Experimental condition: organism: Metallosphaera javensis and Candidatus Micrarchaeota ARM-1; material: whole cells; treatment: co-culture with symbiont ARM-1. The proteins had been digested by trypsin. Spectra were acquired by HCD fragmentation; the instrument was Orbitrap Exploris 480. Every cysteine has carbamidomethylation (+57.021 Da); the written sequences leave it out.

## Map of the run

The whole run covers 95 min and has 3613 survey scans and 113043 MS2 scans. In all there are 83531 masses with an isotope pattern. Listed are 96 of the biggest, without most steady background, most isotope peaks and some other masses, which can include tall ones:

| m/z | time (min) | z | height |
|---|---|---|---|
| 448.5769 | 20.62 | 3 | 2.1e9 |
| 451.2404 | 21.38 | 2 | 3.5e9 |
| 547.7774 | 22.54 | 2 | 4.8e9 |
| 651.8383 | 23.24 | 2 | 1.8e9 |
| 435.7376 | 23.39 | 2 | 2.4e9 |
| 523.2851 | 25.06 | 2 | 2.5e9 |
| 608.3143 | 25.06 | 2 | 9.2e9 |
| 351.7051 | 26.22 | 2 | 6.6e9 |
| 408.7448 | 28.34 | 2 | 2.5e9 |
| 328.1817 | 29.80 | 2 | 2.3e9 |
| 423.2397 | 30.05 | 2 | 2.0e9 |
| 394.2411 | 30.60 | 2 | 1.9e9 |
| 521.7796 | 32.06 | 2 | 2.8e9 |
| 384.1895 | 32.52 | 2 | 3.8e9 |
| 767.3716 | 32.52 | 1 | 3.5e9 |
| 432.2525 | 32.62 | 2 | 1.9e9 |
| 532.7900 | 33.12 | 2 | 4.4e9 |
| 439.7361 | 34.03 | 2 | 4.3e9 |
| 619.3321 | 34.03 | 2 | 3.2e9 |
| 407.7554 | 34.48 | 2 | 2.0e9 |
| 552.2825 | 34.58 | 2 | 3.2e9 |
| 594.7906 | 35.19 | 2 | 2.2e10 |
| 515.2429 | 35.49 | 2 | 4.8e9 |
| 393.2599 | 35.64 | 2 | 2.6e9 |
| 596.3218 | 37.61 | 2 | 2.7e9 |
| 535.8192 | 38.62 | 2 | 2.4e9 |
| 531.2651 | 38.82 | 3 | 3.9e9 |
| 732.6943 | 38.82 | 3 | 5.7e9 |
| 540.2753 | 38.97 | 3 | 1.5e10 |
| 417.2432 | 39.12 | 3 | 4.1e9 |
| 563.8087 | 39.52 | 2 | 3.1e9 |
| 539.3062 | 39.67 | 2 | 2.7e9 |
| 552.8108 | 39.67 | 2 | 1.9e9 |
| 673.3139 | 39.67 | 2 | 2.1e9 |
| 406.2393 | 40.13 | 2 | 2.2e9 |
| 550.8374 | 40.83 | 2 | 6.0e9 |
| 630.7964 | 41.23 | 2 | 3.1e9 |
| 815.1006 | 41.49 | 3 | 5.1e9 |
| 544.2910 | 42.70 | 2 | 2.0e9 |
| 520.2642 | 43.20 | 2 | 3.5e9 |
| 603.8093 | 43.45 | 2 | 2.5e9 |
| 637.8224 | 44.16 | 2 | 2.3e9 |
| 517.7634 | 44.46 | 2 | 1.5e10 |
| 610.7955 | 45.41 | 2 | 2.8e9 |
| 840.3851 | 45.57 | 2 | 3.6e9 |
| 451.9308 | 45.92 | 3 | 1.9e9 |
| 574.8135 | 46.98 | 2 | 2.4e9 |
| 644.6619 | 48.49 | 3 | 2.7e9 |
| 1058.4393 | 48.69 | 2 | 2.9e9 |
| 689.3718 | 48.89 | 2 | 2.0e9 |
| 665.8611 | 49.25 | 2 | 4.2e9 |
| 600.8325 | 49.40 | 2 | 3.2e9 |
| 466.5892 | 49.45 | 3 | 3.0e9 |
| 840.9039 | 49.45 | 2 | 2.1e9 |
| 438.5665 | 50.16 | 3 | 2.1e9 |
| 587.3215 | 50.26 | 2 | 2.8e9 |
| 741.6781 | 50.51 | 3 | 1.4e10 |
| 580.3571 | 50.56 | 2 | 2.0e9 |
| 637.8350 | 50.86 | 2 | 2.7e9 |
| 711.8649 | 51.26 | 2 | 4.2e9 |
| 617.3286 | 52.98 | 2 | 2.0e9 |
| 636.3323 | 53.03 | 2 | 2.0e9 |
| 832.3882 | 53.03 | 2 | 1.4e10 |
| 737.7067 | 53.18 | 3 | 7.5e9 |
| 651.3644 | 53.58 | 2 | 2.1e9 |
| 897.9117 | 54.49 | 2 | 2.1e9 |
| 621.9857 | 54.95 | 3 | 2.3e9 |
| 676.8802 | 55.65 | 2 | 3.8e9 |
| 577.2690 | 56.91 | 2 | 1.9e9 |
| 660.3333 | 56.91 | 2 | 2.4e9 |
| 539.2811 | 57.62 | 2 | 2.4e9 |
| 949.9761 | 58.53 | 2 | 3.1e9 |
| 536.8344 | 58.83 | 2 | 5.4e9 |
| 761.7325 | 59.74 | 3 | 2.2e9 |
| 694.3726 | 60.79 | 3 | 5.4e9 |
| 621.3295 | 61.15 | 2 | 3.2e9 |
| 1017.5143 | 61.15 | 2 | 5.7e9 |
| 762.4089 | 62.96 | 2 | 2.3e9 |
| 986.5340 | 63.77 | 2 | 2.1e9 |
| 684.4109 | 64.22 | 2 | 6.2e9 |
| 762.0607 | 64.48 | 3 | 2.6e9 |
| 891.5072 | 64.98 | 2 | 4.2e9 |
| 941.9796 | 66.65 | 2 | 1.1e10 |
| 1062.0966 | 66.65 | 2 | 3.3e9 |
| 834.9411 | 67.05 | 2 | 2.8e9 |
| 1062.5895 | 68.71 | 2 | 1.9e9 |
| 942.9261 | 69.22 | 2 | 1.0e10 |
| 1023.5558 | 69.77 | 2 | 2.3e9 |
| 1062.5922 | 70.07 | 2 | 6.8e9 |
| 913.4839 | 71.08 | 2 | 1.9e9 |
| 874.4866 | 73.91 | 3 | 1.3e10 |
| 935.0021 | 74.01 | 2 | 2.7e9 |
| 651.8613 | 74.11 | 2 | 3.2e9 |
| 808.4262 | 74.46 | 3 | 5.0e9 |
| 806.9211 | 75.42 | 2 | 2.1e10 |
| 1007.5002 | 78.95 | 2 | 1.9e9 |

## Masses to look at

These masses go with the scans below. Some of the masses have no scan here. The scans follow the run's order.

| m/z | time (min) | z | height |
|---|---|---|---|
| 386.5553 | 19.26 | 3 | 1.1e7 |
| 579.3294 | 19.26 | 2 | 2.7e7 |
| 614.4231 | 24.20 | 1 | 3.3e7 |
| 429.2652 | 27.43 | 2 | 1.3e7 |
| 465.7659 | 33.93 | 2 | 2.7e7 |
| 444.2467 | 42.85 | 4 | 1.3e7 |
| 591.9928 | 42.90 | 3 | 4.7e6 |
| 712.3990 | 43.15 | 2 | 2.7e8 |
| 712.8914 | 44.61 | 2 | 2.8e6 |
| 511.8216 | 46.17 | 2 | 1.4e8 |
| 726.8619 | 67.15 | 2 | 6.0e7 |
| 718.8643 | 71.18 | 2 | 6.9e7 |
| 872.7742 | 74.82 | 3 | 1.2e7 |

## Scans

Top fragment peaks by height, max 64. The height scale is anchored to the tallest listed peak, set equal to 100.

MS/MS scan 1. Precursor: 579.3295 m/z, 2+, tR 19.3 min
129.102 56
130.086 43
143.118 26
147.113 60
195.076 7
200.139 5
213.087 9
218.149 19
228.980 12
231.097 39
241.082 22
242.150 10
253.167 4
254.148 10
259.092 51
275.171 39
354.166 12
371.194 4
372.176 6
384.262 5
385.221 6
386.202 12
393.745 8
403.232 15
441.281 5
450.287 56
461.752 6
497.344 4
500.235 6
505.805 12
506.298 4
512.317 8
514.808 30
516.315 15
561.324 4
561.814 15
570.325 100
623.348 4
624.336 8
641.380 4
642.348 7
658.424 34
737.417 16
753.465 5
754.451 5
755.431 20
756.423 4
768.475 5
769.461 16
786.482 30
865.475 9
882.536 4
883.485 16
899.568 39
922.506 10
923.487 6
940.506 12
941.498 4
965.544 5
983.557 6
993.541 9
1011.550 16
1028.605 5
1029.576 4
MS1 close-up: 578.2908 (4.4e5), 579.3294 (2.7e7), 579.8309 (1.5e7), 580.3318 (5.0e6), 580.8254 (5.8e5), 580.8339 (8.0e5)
Best match: EELQK(+14.02)LQGAK
Confidence in the match: 90%
Explained peaks:
129.102 56 y1-H2O
130.086 43 y1-NH3
143.118 26 unknown
147.113 60 y1
195.076 7 unknown
200.139 5 y2-H2O
213.087 9 unknown
218.149 19 y2
228.980 12 unknown
231.097 39 a2
241.082 22 b2-H2O
242.150 10 internal LQ
253.167 4 unknown
254.148 10 unknown
259.092 51 b2
275.171 39 y3
354.166 12 b3-H2O
371.194 4 internal ELQ
372.176 6 b3
384.262 5 internal LQK(+14.02)
385.221 6 y4-H2O
386.202 12 y4-NH3
393.745 8 y7²⁺
403.232 15 y4
441.281 5 internal K(+14.02)LQG
450.287 56 y8²⁺
461.752 6 b8-H2O²⁺
497.344 4 internal LQK(+14.02)L
500.235 6 b4
505.805 12 y9-H2O²⁺
506.298 4 y9-NH3²⁺
512.317 8 internal QK(+14.02)LQ
514.808 30 y9²⁺
516.315 15 y5
561.324 4 unknown
561.814 15 unknown
570.325 100 precursor-H2O²⁺
623.348 4 unknown
624.336 8 b5-H2O
641.380 4 unknown
642.348 7 b5
658.424 34 y6
737.417 16 b6-H2O
753.465 5 unknown
754.451 5 unknown
755.431 20 b6
756.423 4 unknown
768.475 5 unknown
769.461 16 y7-NH3
786.482 30 y7
865.475 9 b7-H2O
882.536 4 y8-NH3
883.485 16 b7
899.568 39 y8
922.506 10 b8-H2O
923.487 6 b8-NH3
940.506 12 b8
941.498 4 unknown
965.544 5 unknown
983.557 6 a9
993.541 9 b9-H2O
1011.550 16 b9
1028.605 5 y9
1029.576 4 unknown

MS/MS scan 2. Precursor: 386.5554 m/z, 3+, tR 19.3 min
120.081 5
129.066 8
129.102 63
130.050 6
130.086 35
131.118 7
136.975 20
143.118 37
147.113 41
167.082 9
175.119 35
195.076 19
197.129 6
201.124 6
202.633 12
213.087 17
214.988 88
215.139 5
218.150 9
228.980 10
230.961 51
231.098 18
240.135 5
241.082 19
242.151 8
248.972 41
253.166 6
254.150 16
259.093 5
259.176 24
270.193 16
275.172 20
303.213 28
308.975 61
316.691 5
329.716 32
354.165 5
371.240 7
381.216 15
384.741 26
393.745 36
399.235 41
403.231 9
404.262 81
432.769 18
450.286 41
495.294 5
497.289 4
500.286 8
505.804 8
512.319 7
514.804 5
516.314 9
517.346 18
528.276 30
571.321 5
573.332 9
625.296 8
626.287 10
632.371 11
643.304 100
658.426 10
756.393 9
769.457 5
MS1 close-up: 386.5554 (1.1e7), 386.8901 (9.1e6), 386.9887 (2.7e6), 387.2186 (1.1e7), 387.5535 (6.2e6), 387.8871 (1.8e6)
Same neutral mass as scan 1, at another charge and at about the same time. Shared peaks include that scan's y2, y3, y4, y5, y6, y7²⁺, y8²⁺ and y9²⁺.
Best match: EELQK(+14.02)LQGAK
Confidence in the match: 90%
Explained peaks:
120.081 5 unknown
129.066 8 unknown
129.102 63 y1-H2O
130.050 6 unknown
130.086 35 y1-NH3
131.118 7 unknown
136.975 20 unknown
143.118 37 unknown
147.113 41 y1
167.082 9 unknown
175.119 35 unknown
195.076 19 unknown
197.129 6 unknown
201.124 6 y2-NH3
202.633 12 unknown
213.087 17 unknown
214.988 88 unknown
215.139 5 unknown
218.150 9 y2
228.980 10 unknown
230.961 51 unknown
231.098 18 a2
240.135 5 unknown
241.082 19 b2-H2O
242.151 8 unknown
248.972 41 unknown
253.166 6 unknown
254.150 16 unknown
259.093 5 b2
259.176 24 unknown
270.193 16 unknown
275.172 20 y3
303.213 28 unknown
308.975 61 unknown
316.691 5 unknown
329.716 32 y6²⁺
354.165 5 b3-H2O
371.240 7 unknown
381.216 15 unknown
384.741 26 unknown
393.745 36 y7²⁺
399.235 41 unknown
403.231 9 y4
404.262 81 unknown
432.769 18 unknown
450.286 41 y8²⁺
495.294 5 unknown
497.289 4 unknown
500.286 8 unknown
505.804 8 y9-H2O²⁺
512.319 7 internal QK(+14.02)LQ
514.804 5 y9²⁺
516.314 9 y5
517.346 18 unknown
528.276 30 unknown
571.321 5 unknown
573.332 9 unknown
625.296 8 unknown
626.287 10 unknown
632.371 11 unknown
643.304 100 unknown
658.426 10 y6
756.393 9 unknown
769.457 5 y7-NH3

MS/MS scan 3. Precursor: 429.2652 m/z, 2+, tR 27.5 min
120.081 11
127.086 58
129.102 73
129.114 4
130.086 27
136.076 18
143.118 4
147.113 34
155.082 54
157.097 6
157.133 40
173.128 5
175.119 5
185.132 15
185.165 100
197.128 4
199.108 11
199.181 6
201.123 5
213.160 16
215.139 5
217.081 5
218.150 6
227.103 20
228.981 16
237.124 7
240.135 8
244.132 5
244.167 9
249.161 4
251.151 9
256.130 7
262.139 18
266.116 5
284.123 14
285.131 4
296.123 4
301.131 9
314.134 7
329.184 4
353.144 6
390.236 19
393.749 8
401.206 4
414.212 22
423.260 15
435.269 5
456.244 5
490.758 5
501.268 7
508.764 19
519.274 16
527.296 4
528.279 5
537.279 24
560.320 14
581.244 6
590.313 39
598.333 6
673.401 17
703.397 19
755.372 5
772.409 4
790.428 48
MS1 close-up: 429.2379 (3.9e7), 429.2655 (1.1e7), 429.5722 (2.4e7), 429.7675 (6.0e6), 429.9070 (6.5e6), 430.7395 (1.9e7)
Best match: ALLHYIK
Confidence in the match: 99%
Explained peaks:
120.081 11 unknown
127.086 58 unknown
129.102 73 y1-H2O
129.114 4 unknown
130.086 27 y1-NH3
136.076 18 immonium Y
143.118 4 unknown
147.113 34 y1
155.082 54 unknown
157.097 6 unknown
157.133 40 a2
173.128 5 unknown
175.119 5 unknown
185.132 15 b2
185.165 100 unknown
197.128 4 unknown
199.108 11 unknown
199.181 6 unknown
201.123 5 unknown
213.160 16 unknown
215.139 5 unknown
217.081 5 unknown
218.150 6 unknown
227.103 20 unknown
228.981 16 unknown
237.124 7 unknown
240.135 8 unknown
244.132 5 unknown
244.167 9 unknown
249.161 4 unknown
251.151 9 unknown
256.130 7 unknown
262.139 18 unknown
266.116 5 unknown
284.123 14 unknown
285.131 4 unknown
296.123 4 unknown
301.131 9 unknown
314.134 7 unknown
329.184 4 unknown
353.144 6 unknown
390.236 19 unknown
393.749 8 y6²⁺
401.206 4 unknown
414.212 22 internal LHY
423.260 15 y3
435.269 5 b4
456.244 5 unknown
490.758 5 unknown
501.268 7 unknown
508.764 19 unknown
519.274 16 unknown
527.296 4 internal LLHY
528.279 5 unknown
537.279 24 unknown
560.320 14 y4
581.244 6 unknown
590.313 39 unknown
598.333 6 b5
673.401 17 y5
703.397 19 unknown
755.372 5 unknown
772.409 4 unknown
790.428 48 unknown
Further peaks fit a co-eluting peptide: LVGPESLAEKDK (3+), giving b2 213.160, y2 262.139, y3 390.236, y4 519.274, y5 590.313, y6 703.397, y7 790.428

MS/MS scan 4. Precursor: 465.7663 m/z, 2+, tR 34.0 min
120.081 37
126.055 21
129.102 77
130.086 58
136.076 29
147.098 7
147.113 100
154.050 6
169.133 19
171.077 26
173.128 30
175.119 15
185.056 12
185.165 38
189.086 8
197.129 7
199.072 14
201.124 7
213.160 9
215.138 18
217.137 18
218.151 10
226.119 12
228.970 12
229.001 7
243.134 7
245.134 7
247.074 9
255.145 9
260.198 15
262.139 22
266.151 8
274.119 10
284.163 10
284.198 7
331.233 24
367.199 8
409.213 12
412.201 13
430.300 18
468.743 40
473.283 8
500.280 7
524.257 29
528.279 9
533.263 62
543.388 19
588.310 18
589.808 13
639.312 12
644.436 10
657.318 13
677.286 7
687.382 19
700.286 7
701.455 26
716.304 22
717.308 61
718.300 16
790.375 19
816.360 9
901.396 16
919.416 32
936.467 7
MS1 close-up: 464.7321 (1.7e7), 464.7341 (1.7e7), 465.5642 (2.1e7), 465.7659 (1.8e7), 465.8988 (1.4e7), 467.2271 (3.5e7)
Best match: NDGTLVAIK
Confidence in the match: 99%
Explained peaks:
120.081 37 unknown
126.055 21 unknown
129.102 77 y1-H2O
130.086 58 y1-NH3
136.076 29 unknown
147.098 7 unknown
147.113 100 y1
154.050 6 unknown
169.133 19 unknown
171.077 26 unknown
173.128 30 unknown
175.119 15 unknown
185.056 12 unknown
185.165 38 unknown
189.086 8 unknown
197.129 7 unknown
199.072 14 unknown
201.124 7 unknown
213.160 9 unknown
215.138 18 unknown
217.137 18 unknown
218.151 10 unknown
226.119 12 unknown
228.970 12 unknown
229.001 7 unknown
243.134 7 unknown
245.134 7 unknown
247.074 9 unknown
255.145 9 unknown
260.198 15 y2
262.139 22 unknown
266.151 8 unknown
274.119 10 unknown
284.163 10 unknown
284.198 7 internal LVA
331.233 24 y3
367.199 8 unknown
409.213 12 unknown
412.201 13 unknown
430.300 18 y4
468.743 40 unknown
473.283 8 unknown
500.280 7 unknown
524.257 29 unknown
528.279 9 unknown
533.263 62 unknown
543.388 19 y5
588.310 18 unknown
589.808 13 unknown
639.312 12 unknown
644.436 10 y6
657.318 13 unknown
677.286 7 unknown
687.382 19 unknown
700.286 7 unknown
701.455 26 y7
716.304 22 unknown
717.308 61 unknown
718.300 16 unknown
790.375 19 unknown
816.360 9 unknown
901.396 16 unknown
919.416 32 unknown
936.467 7 unknown

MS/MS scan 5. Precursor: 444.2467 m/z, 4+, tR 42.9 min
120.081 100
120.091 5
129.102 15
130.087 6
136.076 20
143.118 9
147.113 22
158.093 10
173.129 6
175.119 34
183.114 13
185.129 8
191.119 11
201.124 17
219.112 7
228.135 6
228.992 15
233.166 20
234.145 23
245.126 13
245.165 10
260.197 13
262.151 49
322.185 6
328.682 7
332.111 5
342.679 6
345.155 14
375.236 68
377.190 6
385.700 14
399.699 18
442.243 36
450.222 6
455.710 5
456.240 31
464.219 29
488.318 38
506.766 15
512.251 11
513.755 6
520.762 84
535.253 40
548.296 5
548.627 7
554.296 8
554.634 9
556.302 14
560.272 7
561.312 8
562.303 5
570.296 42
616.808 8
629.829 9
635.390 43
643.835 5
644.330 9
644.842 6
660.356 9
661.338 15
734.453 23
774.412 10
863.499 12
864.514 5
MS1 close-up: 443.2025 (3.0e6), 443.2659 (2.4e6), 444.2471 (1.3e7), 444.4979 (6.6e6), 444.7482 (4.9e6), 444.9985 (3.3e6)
Best match: LNAK(+14.02)FEGHEVFLLSR
Confidence in the match: 65%
Alternative assignments: LNAKFE(+14.02)GHEVFLLSR (20%)
The peaks do not settle the modification site.
Explained peaks, taking the likeliest candidate:
120.081 100 immonium F
120.091 5 unknown
129.102 15 unknown
130.087 6 unknown
136.076 20 unknown
143.118 9 unknown
147.113 22 unknown
158.093 10 y1-NH3
173.129 6 internal LS-CO
175.119 34 y1
183.114 13 internal LS-H2O
185.129 8 unknown
191.119 11 unknown
201.124 17 internal LS
219.112 7 unknown
228.135 6 b2
228.992 15 unknown
233.166 20 unknown
234.145 23 unknown
245.126 13 y2-NH3
245.165 10 unknown
260.197 13 unknown
262.151 49 y2
322.185 6 unknown
328.682 7 unknown
332.111 5 unknown
342.679 6 unknown
345.155 14 unknown
375.236 68 y3
377.190 6 unknown
385.700 14 unknown
399.699 18 unknown
442.243 36 unknown
450.222 6 unknown
455.710 5 unknown
456.240 31 b8²⁺
464.219 29 unknown
488.318 38 y4
506.766 15 unknown
512.251 11 b9-NH3²⁺
513.755 6 unknown
520.762 84 b9²⁺
535.253 40 unknown
548.296 5 unknown
548.627 7 unknown
554.296 8 y14³⁺
554.634 9 y14³⁺ M+1
556.302 14 unknown
560.272 7 unknown
561.312 8 unknown
562.303 5 unknown
570.296 42 b10²⁺
616.808 8 unknown
629.829 9 unknown
635.390 43 y5
643.835 5 b11²⁺
644.330 9 unknown
644.842 6 unknown
660.356 9 unknown
661.338 15 unknown
734.453 23 y6
774.412 10 b7
863.499 12 y7
864.514 5 unknown

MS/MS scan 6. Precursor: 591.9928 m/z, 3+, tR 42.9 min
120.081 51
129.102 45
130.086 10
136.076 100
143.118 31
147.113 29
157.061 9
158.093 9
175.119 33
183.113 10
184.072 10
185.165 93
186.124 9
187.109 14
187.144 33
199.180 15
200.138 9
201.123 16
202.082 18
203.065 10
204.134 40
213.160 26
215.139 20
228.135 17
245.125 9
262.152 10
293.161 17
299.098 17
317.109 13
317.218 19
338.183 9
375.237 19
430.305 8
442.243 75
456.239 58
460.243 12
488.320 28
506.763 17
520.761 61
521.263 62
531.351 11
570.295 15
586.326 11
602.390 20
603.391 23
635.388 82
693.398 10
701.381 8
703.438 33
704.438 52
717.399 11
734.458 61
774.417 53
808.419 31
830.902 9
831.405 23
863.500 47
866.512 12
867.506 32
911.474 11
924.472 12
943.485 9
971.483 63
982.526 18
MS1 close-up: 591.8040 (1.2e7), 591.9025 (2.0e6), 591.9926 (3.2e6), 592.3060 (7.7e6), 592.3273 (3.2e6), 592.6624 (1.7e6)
Best match: LNAK(+14.02)FEGHEVFLLSR
Confidence in the match: 65%
Alternative assignments: LNAKFE(+14.02)GHEVFLLSR (20%)
The peaks do not settle the modification site.
Explained peaks, taking the likeliest candidate:
120.081 51 immonium F
129.102 45 unknown
130.086 10 unknown
136.076 100 unknown
143.118 31 unknown
147.113 29 unknown
157.061 9 unknown
158.093 9 y1-NH3
175.119 33 y1
183.113 10 unknown
184.072 10 unknown
185.165 93 unknown
186.124 9 unknown
187.109 14 unknown
187.144 33 unknown
199.180 15 unknown
200.138 9 a2
201.123 16 unknown
202.082 18 unknown
203.065 10 unknown
204.134 40 unknown
213.160 26 unknown
215.139 20 unknown
228.135 17 b2
245.125 9 y2-NH3
262.152 10 y2
293.161 17 unknown
299.098 17 unknown
317.109 13 unknown
317.218 19 unknown
338.183 9 unknown
375.237 19 y3
430.305 8 unknown
442.243 75 unknown
456.239 58 b8²⁺
460.243 12 unknown
488.320 28 y4
506.763 17 unknown
520.761 61 b9²⁺
521.263 62 b9²⁺ M+1
531.351 11 unknown
570.295 15 b10²⁺
586.326 11 precursor-NH3³⁺
602.390 20 unknown
603.391 23 unknown
635.388 82 y5
693.398 10 unknown
701.381 8 unknown
703.438 33 unknown
704.438 52 unknown
717.399 11 b6
734.458 61 y6
774.417 53 b7
808.419 31 unknown
830.902 9 unknown
831.405 23 unknown
863.500 47 y7
866.512 12 unknown
867.506 32 unknown
911.474 11 b8
924.472 12 unknown
943.485 9 unknown
971.483 63 unknown
982.526 18 unknown

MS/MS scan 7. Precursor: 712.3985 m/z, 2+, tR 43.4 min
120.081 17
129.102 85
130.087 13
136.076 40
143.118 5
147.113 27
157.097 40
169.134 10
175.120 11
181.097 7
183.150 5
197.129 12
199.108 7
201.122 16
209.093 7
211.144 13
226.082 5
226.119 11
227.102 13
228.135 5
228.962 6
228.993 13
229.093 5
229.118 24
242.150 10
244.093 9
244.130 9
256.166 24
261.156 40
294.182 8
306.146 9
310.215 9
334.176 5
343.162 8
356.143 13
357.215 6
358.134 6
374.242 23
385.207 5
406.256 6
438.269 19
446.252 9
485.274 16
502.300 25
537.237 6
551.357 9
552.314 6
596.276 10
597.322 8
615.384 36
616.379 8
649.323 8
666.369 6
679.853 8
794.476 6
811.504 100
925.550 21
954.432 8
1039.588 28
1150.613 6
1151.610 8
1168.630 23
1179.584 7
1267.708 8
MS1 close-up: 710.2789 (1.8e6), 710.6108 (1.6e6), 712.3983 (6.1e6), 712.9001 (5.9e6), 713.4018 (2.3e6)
Best match: GVVENNPVLQINK
Confidence in the match: 99%
Explained peaks:
120.081 17 unknown
129.102 85 a2
130.087 13 y1-NH3
136.076 40 unknown
143.118 5 unknown
147.113 27 y1
157.097 40 b2
169.134 10 internal PV-CO
175.120 11 unknown
181.097 7 unknown
183.150 5 unknown
197.129 12 internal PV
199.108 7 unknown
201.122 16 internal VE-CO
209.093 7 unknown
211.144 13 unknown
226.082 5 internal EN-H2O
226.119 11 unknown
227.102 13 unknown
228.135 5 internal IN
228.962 6 unknown
228.993 13 unknown
229.093 5 internal NN
229.118 24 internal VE
242.150 10 internal LQ
244.093 9 internal EN
244.130 9 y2-NH3
256.166 24 b3
261.156 40 y2
294.182 8 unknown
306.146 9 unknown
310.215 9 internal PVL
334.176 5 unknown
343.162 8 internal VEN
356.143 13 unknown
357.215 6 y3-NH3
358.134 6 internal ENN
374.242 23 y3
385.207 5 b4
406.256 6 y7²⁺
438.269 19 internal PVLQ
446.252 9 unknown
485.274 16 y4-NH3
502.300 25 y4
537.237 6 unknown
551.357 9 internal PVLQI
552.314 6 unknown
596.276 10 b6-NH3
597.322 8 unknown
615.384 36 y5
616.379 8 unknown
649.323 8 unknown
666.369 6 unknown
679.853 8 unknown
794.476 6 y7-NH3
811.504 100 y7
925.550 21 y8
954.432 8 unknown
1039.588 28 y9
1150.613 6 y10-H2O
1151.610 8 y10-NH3
1168.630 23 y10
1179.584 7 unknown
1267.708 8 y11

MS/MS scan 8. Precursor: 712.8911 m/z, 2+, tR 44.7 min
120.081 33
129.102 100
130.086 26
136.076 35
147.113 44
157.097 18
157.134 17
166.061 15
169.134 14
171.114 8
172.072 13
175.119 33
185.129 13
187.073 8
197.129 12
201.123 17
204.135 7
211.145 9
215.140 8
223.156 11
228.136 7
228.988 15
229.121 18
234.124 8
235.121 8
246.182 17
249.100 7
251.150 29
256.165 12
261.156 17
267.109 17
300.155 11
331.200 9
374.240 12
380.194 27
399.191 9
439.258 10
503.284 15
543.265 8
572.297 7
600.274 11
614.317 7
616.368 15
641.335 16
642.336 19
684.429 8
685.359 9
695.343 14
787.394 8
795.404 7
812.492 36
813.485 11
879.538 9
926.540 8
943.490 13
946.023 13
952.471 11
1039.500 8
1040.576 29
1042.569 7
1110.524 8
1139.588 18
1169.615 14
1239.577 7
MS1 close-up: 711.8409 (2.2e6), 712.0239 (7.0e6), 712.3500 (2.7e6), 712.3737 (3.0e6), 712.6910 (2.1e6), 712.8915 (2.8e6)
Against scan 7, the neutral mass is about 0.99 Da heavier. Shared peaks include scan 7's b2, b3, y1, y2 and y3. Moved by the same mass: that scan's y4 to 503.284, y5 to 616.368, y7 to 812.492, y8 to 926.540, y9 to 1040.576.
Best match: GVVENNPVLQ(+0.98)INK
Confidence in the match: 98%
Explained peaks:
120.081 33 unknown
129.102 100 a2
130.086 26 y1-NH3
136.076 35 unknown
147.113 44 y1
157.097 18 b2
157.134 17 unknown
166.061 15 unknown
169.134 14 unknown
171.114 8 unknown
172.072 13 unknown
175.119 33 unknown
185.129 13 unknown
187.073 8 unknown
197.129 12 unknown
201.123 17 unknown
204.135 7 unknown
211.145 9 unknown
215.140 8 unknown
223.156 11 unknown
228.136 7 unknown
228.988 15 unknown
229.121 18 unknown
234.124 8 unknown
235.121 8 unknown
246.182 17 unknown
249.100 7 unknown
251.150 29 unknown
256.165 12 b3
261.156 17 y2
267.109 17 unknown
300.155 11 unknown
331.200 9 unknown
374.240 12 y3
380.194 27 unknown
399.191 9 unknown
439.258 10 internal PVLQ(+0.98)
503.284 15 y4
543.265 8 unknown
572.297 7 unknown
600.274 11 unknown
614.317 7 unknown
616.368 15 y5
641.335 16 unknown
642.336 19 unknown
684.429 8 unknown
685.359 9 unknown
695.343 14 unknown
787.394 8 unknown
795.404 7 unknown
812.492 36 y7
813.485 11 unknown
879.538 9 unknown
926.540 8 y8
943.490 13 unknown
946.023 13 unknown
952.471 11 unknown
1039.500 8 unknown
1040.576 29 y9
1042.569 7 unknown
1110.524 8 unknown
1139.588 18 unknown
1169.615 14 y10
1239.577 7 unknown

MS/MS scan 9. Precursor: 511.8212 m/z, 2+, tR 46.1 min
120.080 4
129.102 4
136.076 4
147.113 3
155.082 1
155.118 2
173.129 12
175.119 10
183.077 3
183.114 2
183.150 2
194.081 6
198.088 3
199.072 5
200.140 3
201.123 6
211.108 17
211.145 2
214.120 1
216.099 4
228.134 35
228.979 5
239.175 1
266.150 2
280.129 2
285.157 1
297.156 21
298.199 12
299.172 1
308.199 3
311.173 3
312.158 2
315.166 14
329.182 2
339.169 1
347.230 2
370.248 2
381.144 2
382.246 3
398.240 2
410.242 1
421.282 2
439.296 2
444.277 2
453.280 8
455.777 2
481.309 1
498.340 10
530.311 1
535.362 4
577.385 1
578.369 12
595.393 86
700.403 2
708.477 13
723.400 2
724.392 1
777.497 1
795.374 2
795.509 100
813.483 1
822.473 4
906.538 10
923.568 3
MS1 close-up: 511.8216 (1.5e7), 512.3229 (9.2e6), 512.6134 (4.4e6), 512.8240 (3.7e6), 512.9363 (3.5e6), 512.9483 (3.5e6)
Best match: VQSLPPILR
Confidence in the match: 99%
Explained peaks:
120.080 4 unknown
129.102 4 unknown
136.076 4 unknown
147.113 3 unknown
155.082 1 unknown
155.118 2 unknown
173.129 12 internal SL-CO
175.119 10 y1
183.077 3 unknown
183.114 2 internal SL-H2O
183.150 2 internal LP-CO
194.081 6 unknown
198.088 3 internal QS-H2O
199.072 5 unknown
200.140 3 a2
201.123 6 internal SL
211.108 17 b2-NH3
211.145 2 internal LP
214.120 1 unknown
216.099 4 internal QS
228.134 35 b2
228.979 5 unknown
239.175 1 unknown
266.150 2 unknown
280.129 2 unknown
285.157 1 unknown
297.156 21 b3-H2O
298.199 12 y5²⁺
299.172 1 unknown
308.199 3 internal LPP
311.173 3 internal QSL-H2O
312.158 2 unknown
315.166 14 b3
329.182 2 internal QSL
339.169 1 unknown
347.230 2 unknown
370.248 2 unknown
381.144 2 unknown
382.246 3 unknown
398.240 2 unknown
410.242 1 b4-H2O
421.282 2 internal LPPI
439.296 2 unknown
444.277 2 unknown
453.280 8 y8-H2O²⁺
455.777 2 unknown
481.309 1 y4-NH3
498.340 10 y4
530.311 1 unknown
535.362 4 unknown
577.385 1 unknown
578.369 12 y5-NH3
595.393 86 y5
700.403 2 unknown
708.477 13 y6
723.400 2 unknown
724.392 1 unknown
777.497 1 y7-H2O
795.374 2 unknown
795.509 100 y7
813.483 1 unknown
822.473 4 unknown
906.538 10 y8-NH3
923.568 3 y8

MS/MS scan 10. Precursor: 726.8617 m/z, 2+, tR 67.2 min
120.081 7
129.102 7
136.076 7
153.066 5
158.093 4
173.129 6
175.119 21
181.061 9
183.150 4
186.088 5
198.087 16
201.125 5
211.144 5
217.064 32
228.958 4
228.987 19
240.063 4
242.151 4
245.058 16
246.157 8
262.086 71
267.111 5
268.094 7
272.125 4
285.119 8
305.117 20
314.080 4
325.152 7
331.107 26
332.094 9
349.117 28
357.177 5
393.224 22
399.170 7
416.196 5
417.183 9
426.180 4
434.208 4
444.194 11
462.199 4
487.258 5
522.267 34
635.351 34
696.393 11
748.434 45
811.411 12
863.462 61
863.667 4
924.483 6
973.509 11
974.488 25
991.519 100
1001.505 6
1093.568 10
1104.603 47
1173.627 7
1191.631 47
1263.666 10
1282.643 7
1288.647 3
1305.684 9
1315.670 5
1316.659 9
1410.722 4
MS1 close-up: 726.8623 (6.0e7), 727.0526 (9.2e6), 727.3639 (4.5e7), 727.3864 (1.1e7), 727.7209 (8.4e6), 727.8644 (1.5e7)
Best match: M(+15.99)NSIQDLIEFAR
Confidence in the match: 99%
Explained peaks:
120.081 7 immonium F
129.102 7 unknown
136.076 7 unknown
153.066 5 unknown
158.093 4 y1-NH3
173.129 6 internal SI-CO
175.119 21 y1
181.061 9 unknown
183.150 4 unknown
186.088 5 unknown
198.087 16 b2-CH4SO
201.125 5 internal SI
211.144 5 unknown
217.064 32 unknown
228.958 4 unknown
228.987 19 unknown
240.063 4 unknown
242.151 4 internal IQ
245.058 16 b2-NH3
246.157 8 y2
262.086 71 b2
267.111 5 unknown
268.094 7 unknown
272.125 4 unknown
285.119 8 b3-CH4SO
305.117 20 unknown
314.080 4 unknown
325.152 7 unknown
331.107 26 b3-H2O
332.094 9 b3-NH3
349.117 28 b3
357.177 5 internal IQD
393.224 22 y3
399.170 7 unknown
416.196 5 unknown
417.183 9 unknown
426.180 4 unknown
434.208 4 a4
444.194 11 b4-H2O
462.199 4 b4
487.258 5 y8-H2O²⁺
522.267 34 y4
635.351 34 y5
696.393 11 unknown
748.434 45 y6
811.411 12 unknown
863.462 61 y7
863.667 4 unknown
924.483 6 unknown
973.509 11 y8-H2O
974.488 25 y8-NH3
991.519 100 y8
1001.505 6 unknown
1093.568 10 unknown
1104.603 47 y9
1173.627 7 y10-H2O
1191.631 47 y10
1263.666 10 unknown
1282.643 7 unknown
1288.647 3 y11-NH3
1305.684 9 y11
1315.670 5 unknown
1316.659 9 unknown
1410.722 4 unknown

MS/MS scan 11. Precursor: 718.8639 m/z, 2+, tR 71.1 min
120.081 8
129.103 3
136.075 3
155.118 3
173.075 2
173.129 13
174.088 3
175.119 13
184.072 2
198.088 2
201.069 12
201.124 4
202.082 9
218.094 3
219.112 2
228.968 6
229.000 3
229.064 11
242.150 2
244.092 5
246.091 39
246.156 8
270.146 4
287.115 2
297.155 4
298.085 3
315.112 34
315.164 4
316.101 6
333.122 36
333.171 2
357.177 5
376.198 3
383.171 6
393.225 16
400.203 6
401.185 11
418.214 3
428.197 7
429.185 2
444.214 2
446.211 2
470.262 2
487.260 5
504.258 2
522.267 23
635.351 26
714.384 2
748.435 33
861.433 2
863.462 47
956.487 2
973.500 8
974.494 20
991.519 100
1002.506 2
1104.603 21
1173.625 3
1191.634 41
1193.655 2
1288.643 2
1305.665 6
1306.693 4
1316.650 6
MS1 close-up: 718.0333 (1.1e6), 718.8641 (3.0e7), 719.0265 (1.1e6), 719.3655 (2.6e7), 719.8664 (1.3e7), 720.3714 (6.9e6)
Compared with scan 10, the neutral mass is about 16.00 Da lighter. The peaks in common include that scan's y3, y4, y5, y6, y7, y8, y9 and y10. Shifted by that mass: scan 10's b2 to 246.091, b3 to 333.122, b4 to 446.211.
Best match: MNSIQDLIEFAR
Confidence in the match: 99%
Explained peaks:
120.081 8 immonium F
129.103 3 unknown
136.075 3 unknown
155.118 3 unknown
173.075 2 unknown
173.129 13 internal SI-CO
174.088 3 internal NS-CO
175.119 13 y1
184.072 2 internal NS-H2O
198.088 2 unknown
201.069 12 unknown
201.124 4 internal SI
202.082 9 internal NS
218.094 3 a2
219.112 2 internal FA
228.968 6 unknown
229.000 3 unknown
229.064 11 b2-NH3
242.150 2 internal IQ
244.092 5 internal QD
246.091 39 b2
246.156 8 y2
270.146 4 unknown
287.115 2 unknown
297.155 4 internal NSI-H2O
298.085 3 unknown
315.112 34 b3-H2O
315.164 4 internal NSI
316.101 6 unknown
333.122 36 b3
333.171 2 unknown
357.177 5 internal IQD
376.198 3 y3-NH3
383.171 6 unknown
393.225 16 y3
400.203 6 unknown
401.185 11 unknown
418.214 3 a4
428.197 7 b4-H2O
429.185 2 b4-NH3
444.214 2 unknown
446.211 2 b4
470.262 2 internal IQDL
487.260 5 y8-H2O²⁺
504.258 2 y4-H2O
522.267 23 y4
635.351 26 y5
714.384 2 unknown
748.435 33 y6
861.433 2 unknown
863.462 47 y7
956.487 2 unknown
973.500 8 unknown
974.494 20 y8-NH3
991.519 100 y8
1002.506 2 unknown
1104.603 21 y9
1173.625 3 y10-H2O
1191.634 41 y10
1193.655 2 unknown
1288.643 2 y11-NH3
1305.665 6 unknown
1306.693 4 unknown
1316.650 6 unknown

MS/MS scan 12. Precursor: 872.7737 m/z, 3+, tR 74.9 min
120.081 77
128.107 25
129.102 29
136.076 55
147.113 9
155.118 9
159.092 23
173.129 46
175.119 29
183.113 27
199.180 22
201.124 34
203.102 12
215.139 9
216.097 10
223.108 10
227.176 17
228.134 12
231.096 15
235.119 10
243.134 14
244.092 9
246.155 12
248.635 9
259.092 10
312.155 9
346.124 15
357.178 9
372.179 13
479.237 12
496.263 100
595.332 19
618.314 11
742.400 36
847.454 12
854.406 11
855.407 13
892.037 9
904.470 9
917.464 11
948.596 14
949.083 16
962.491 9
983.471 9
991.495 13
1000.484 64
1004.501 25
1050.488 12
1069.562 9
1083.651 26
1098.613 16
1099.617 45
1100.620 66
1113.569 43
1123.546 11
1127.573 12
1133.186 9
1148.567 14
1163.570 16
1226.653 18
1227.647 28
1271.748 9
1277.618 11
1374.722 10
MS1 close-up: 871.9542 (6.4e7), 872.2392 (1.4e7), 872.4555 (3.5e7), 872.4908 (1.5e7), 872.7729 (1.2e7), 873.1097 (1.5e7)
Best match: YSIDTGVR(+14.02)PFYWLSAEVSQVER
Confidence in the match: 25%
Alternative assignments: YSID(+14.02)TGVRPFYWLSAEVSQVER (10%)
The peaks do not settle the modification site.
Explained peaks, taking the likeliest candidate:
120.081 77 immonium F
128.107 25 unknown
129.102 29 unknown
136.076 55 immonium Y
147.113 9 unknown
155.118 9 unknown
159.092 23 immonium W
173.129 46 unknown
175.119 29 y1
183.113 27 unknown
199.180 22 unknown
201.124 34 unknown
203.102 12 unknown
215.139 9 unknown
216.097 10 unknown
223.108 10 a2
227.176 17 unknown
228.134 12 unknown
231.096 15 unknown
235.119 10 unknown
243.134 14 unknown
244.092 9 unknown
246.155 12 unknown
248.635 9 unknown
259.092 10 unknown
312.155 9 unknown
346.124 15 unknown
357.178 9 internal QVE
372.179 13 unknown
479.237 12 unknown
496.263 100 unknown
595.332 19 unknown
618.314 11 y5
742.400 36 unknown
847.454 12 unknown
854.406 11 unknown
855.407 13 unknown
892.037 9 unknown
904.470 9 unknown
917.464 11 y8
948.596 14 unknown
949.083 16 unknown
962.491 9 unknown
983.471 9 unknown
991.495 13 b17-NH3²⁺
1000.484 64 unknown
1004.501 25 y9
1050.488 12 unknown
1069.562 9 y18²⁺
1083.651 26 unknown
1098.613 16 unknown
1099.617 45 unknown
1100.620 66 unknown
1113.569 43 unknown
1123.546 11 unknown
1127.573 12 unknown
1133.186 9 unknown
1148.567 14 b20-NH3²⁺
1163.570 16 unknown
1226.653 18 unknown
1227.647 28 unknown
1271.748 9 unknown
1277.618 11 unknown
1374.722 10 unknown

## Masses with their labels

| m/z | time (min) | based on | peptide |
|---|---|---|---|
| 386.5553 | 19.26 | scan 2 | EELQK(+14.02)LQGAK |
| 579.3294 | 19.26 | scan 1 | EELQK(+14.02)LQGAK |
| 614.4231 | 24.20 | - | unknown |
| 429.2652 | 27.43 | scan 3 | ALLHYIK |
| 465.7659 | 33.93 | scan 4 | NDGTLVAIK |
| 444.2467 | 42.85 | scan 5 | LNAK(+14.02)FEGHEVFLLSR (site uncertain) |
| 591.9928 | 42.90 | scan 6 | LNAK(+14.02)FEGHEVFLLSR (site uncertain) |
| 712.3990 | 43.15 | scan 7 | GVVENNPVLQINK |
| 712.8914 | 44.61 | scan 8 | GVVENNPVLQ(+0.98)INK |
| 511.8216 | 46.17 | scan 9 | VQSLPPILR |
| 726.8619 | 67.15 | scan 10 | M(+15.99)NSIQDLIEFAR |
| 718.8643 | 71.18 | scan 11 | MNSIQDLIEFAR |
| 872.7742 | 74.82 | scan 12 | YSIDTGVR(+14.02)PFYWLSAEVSQVER (only a guess) |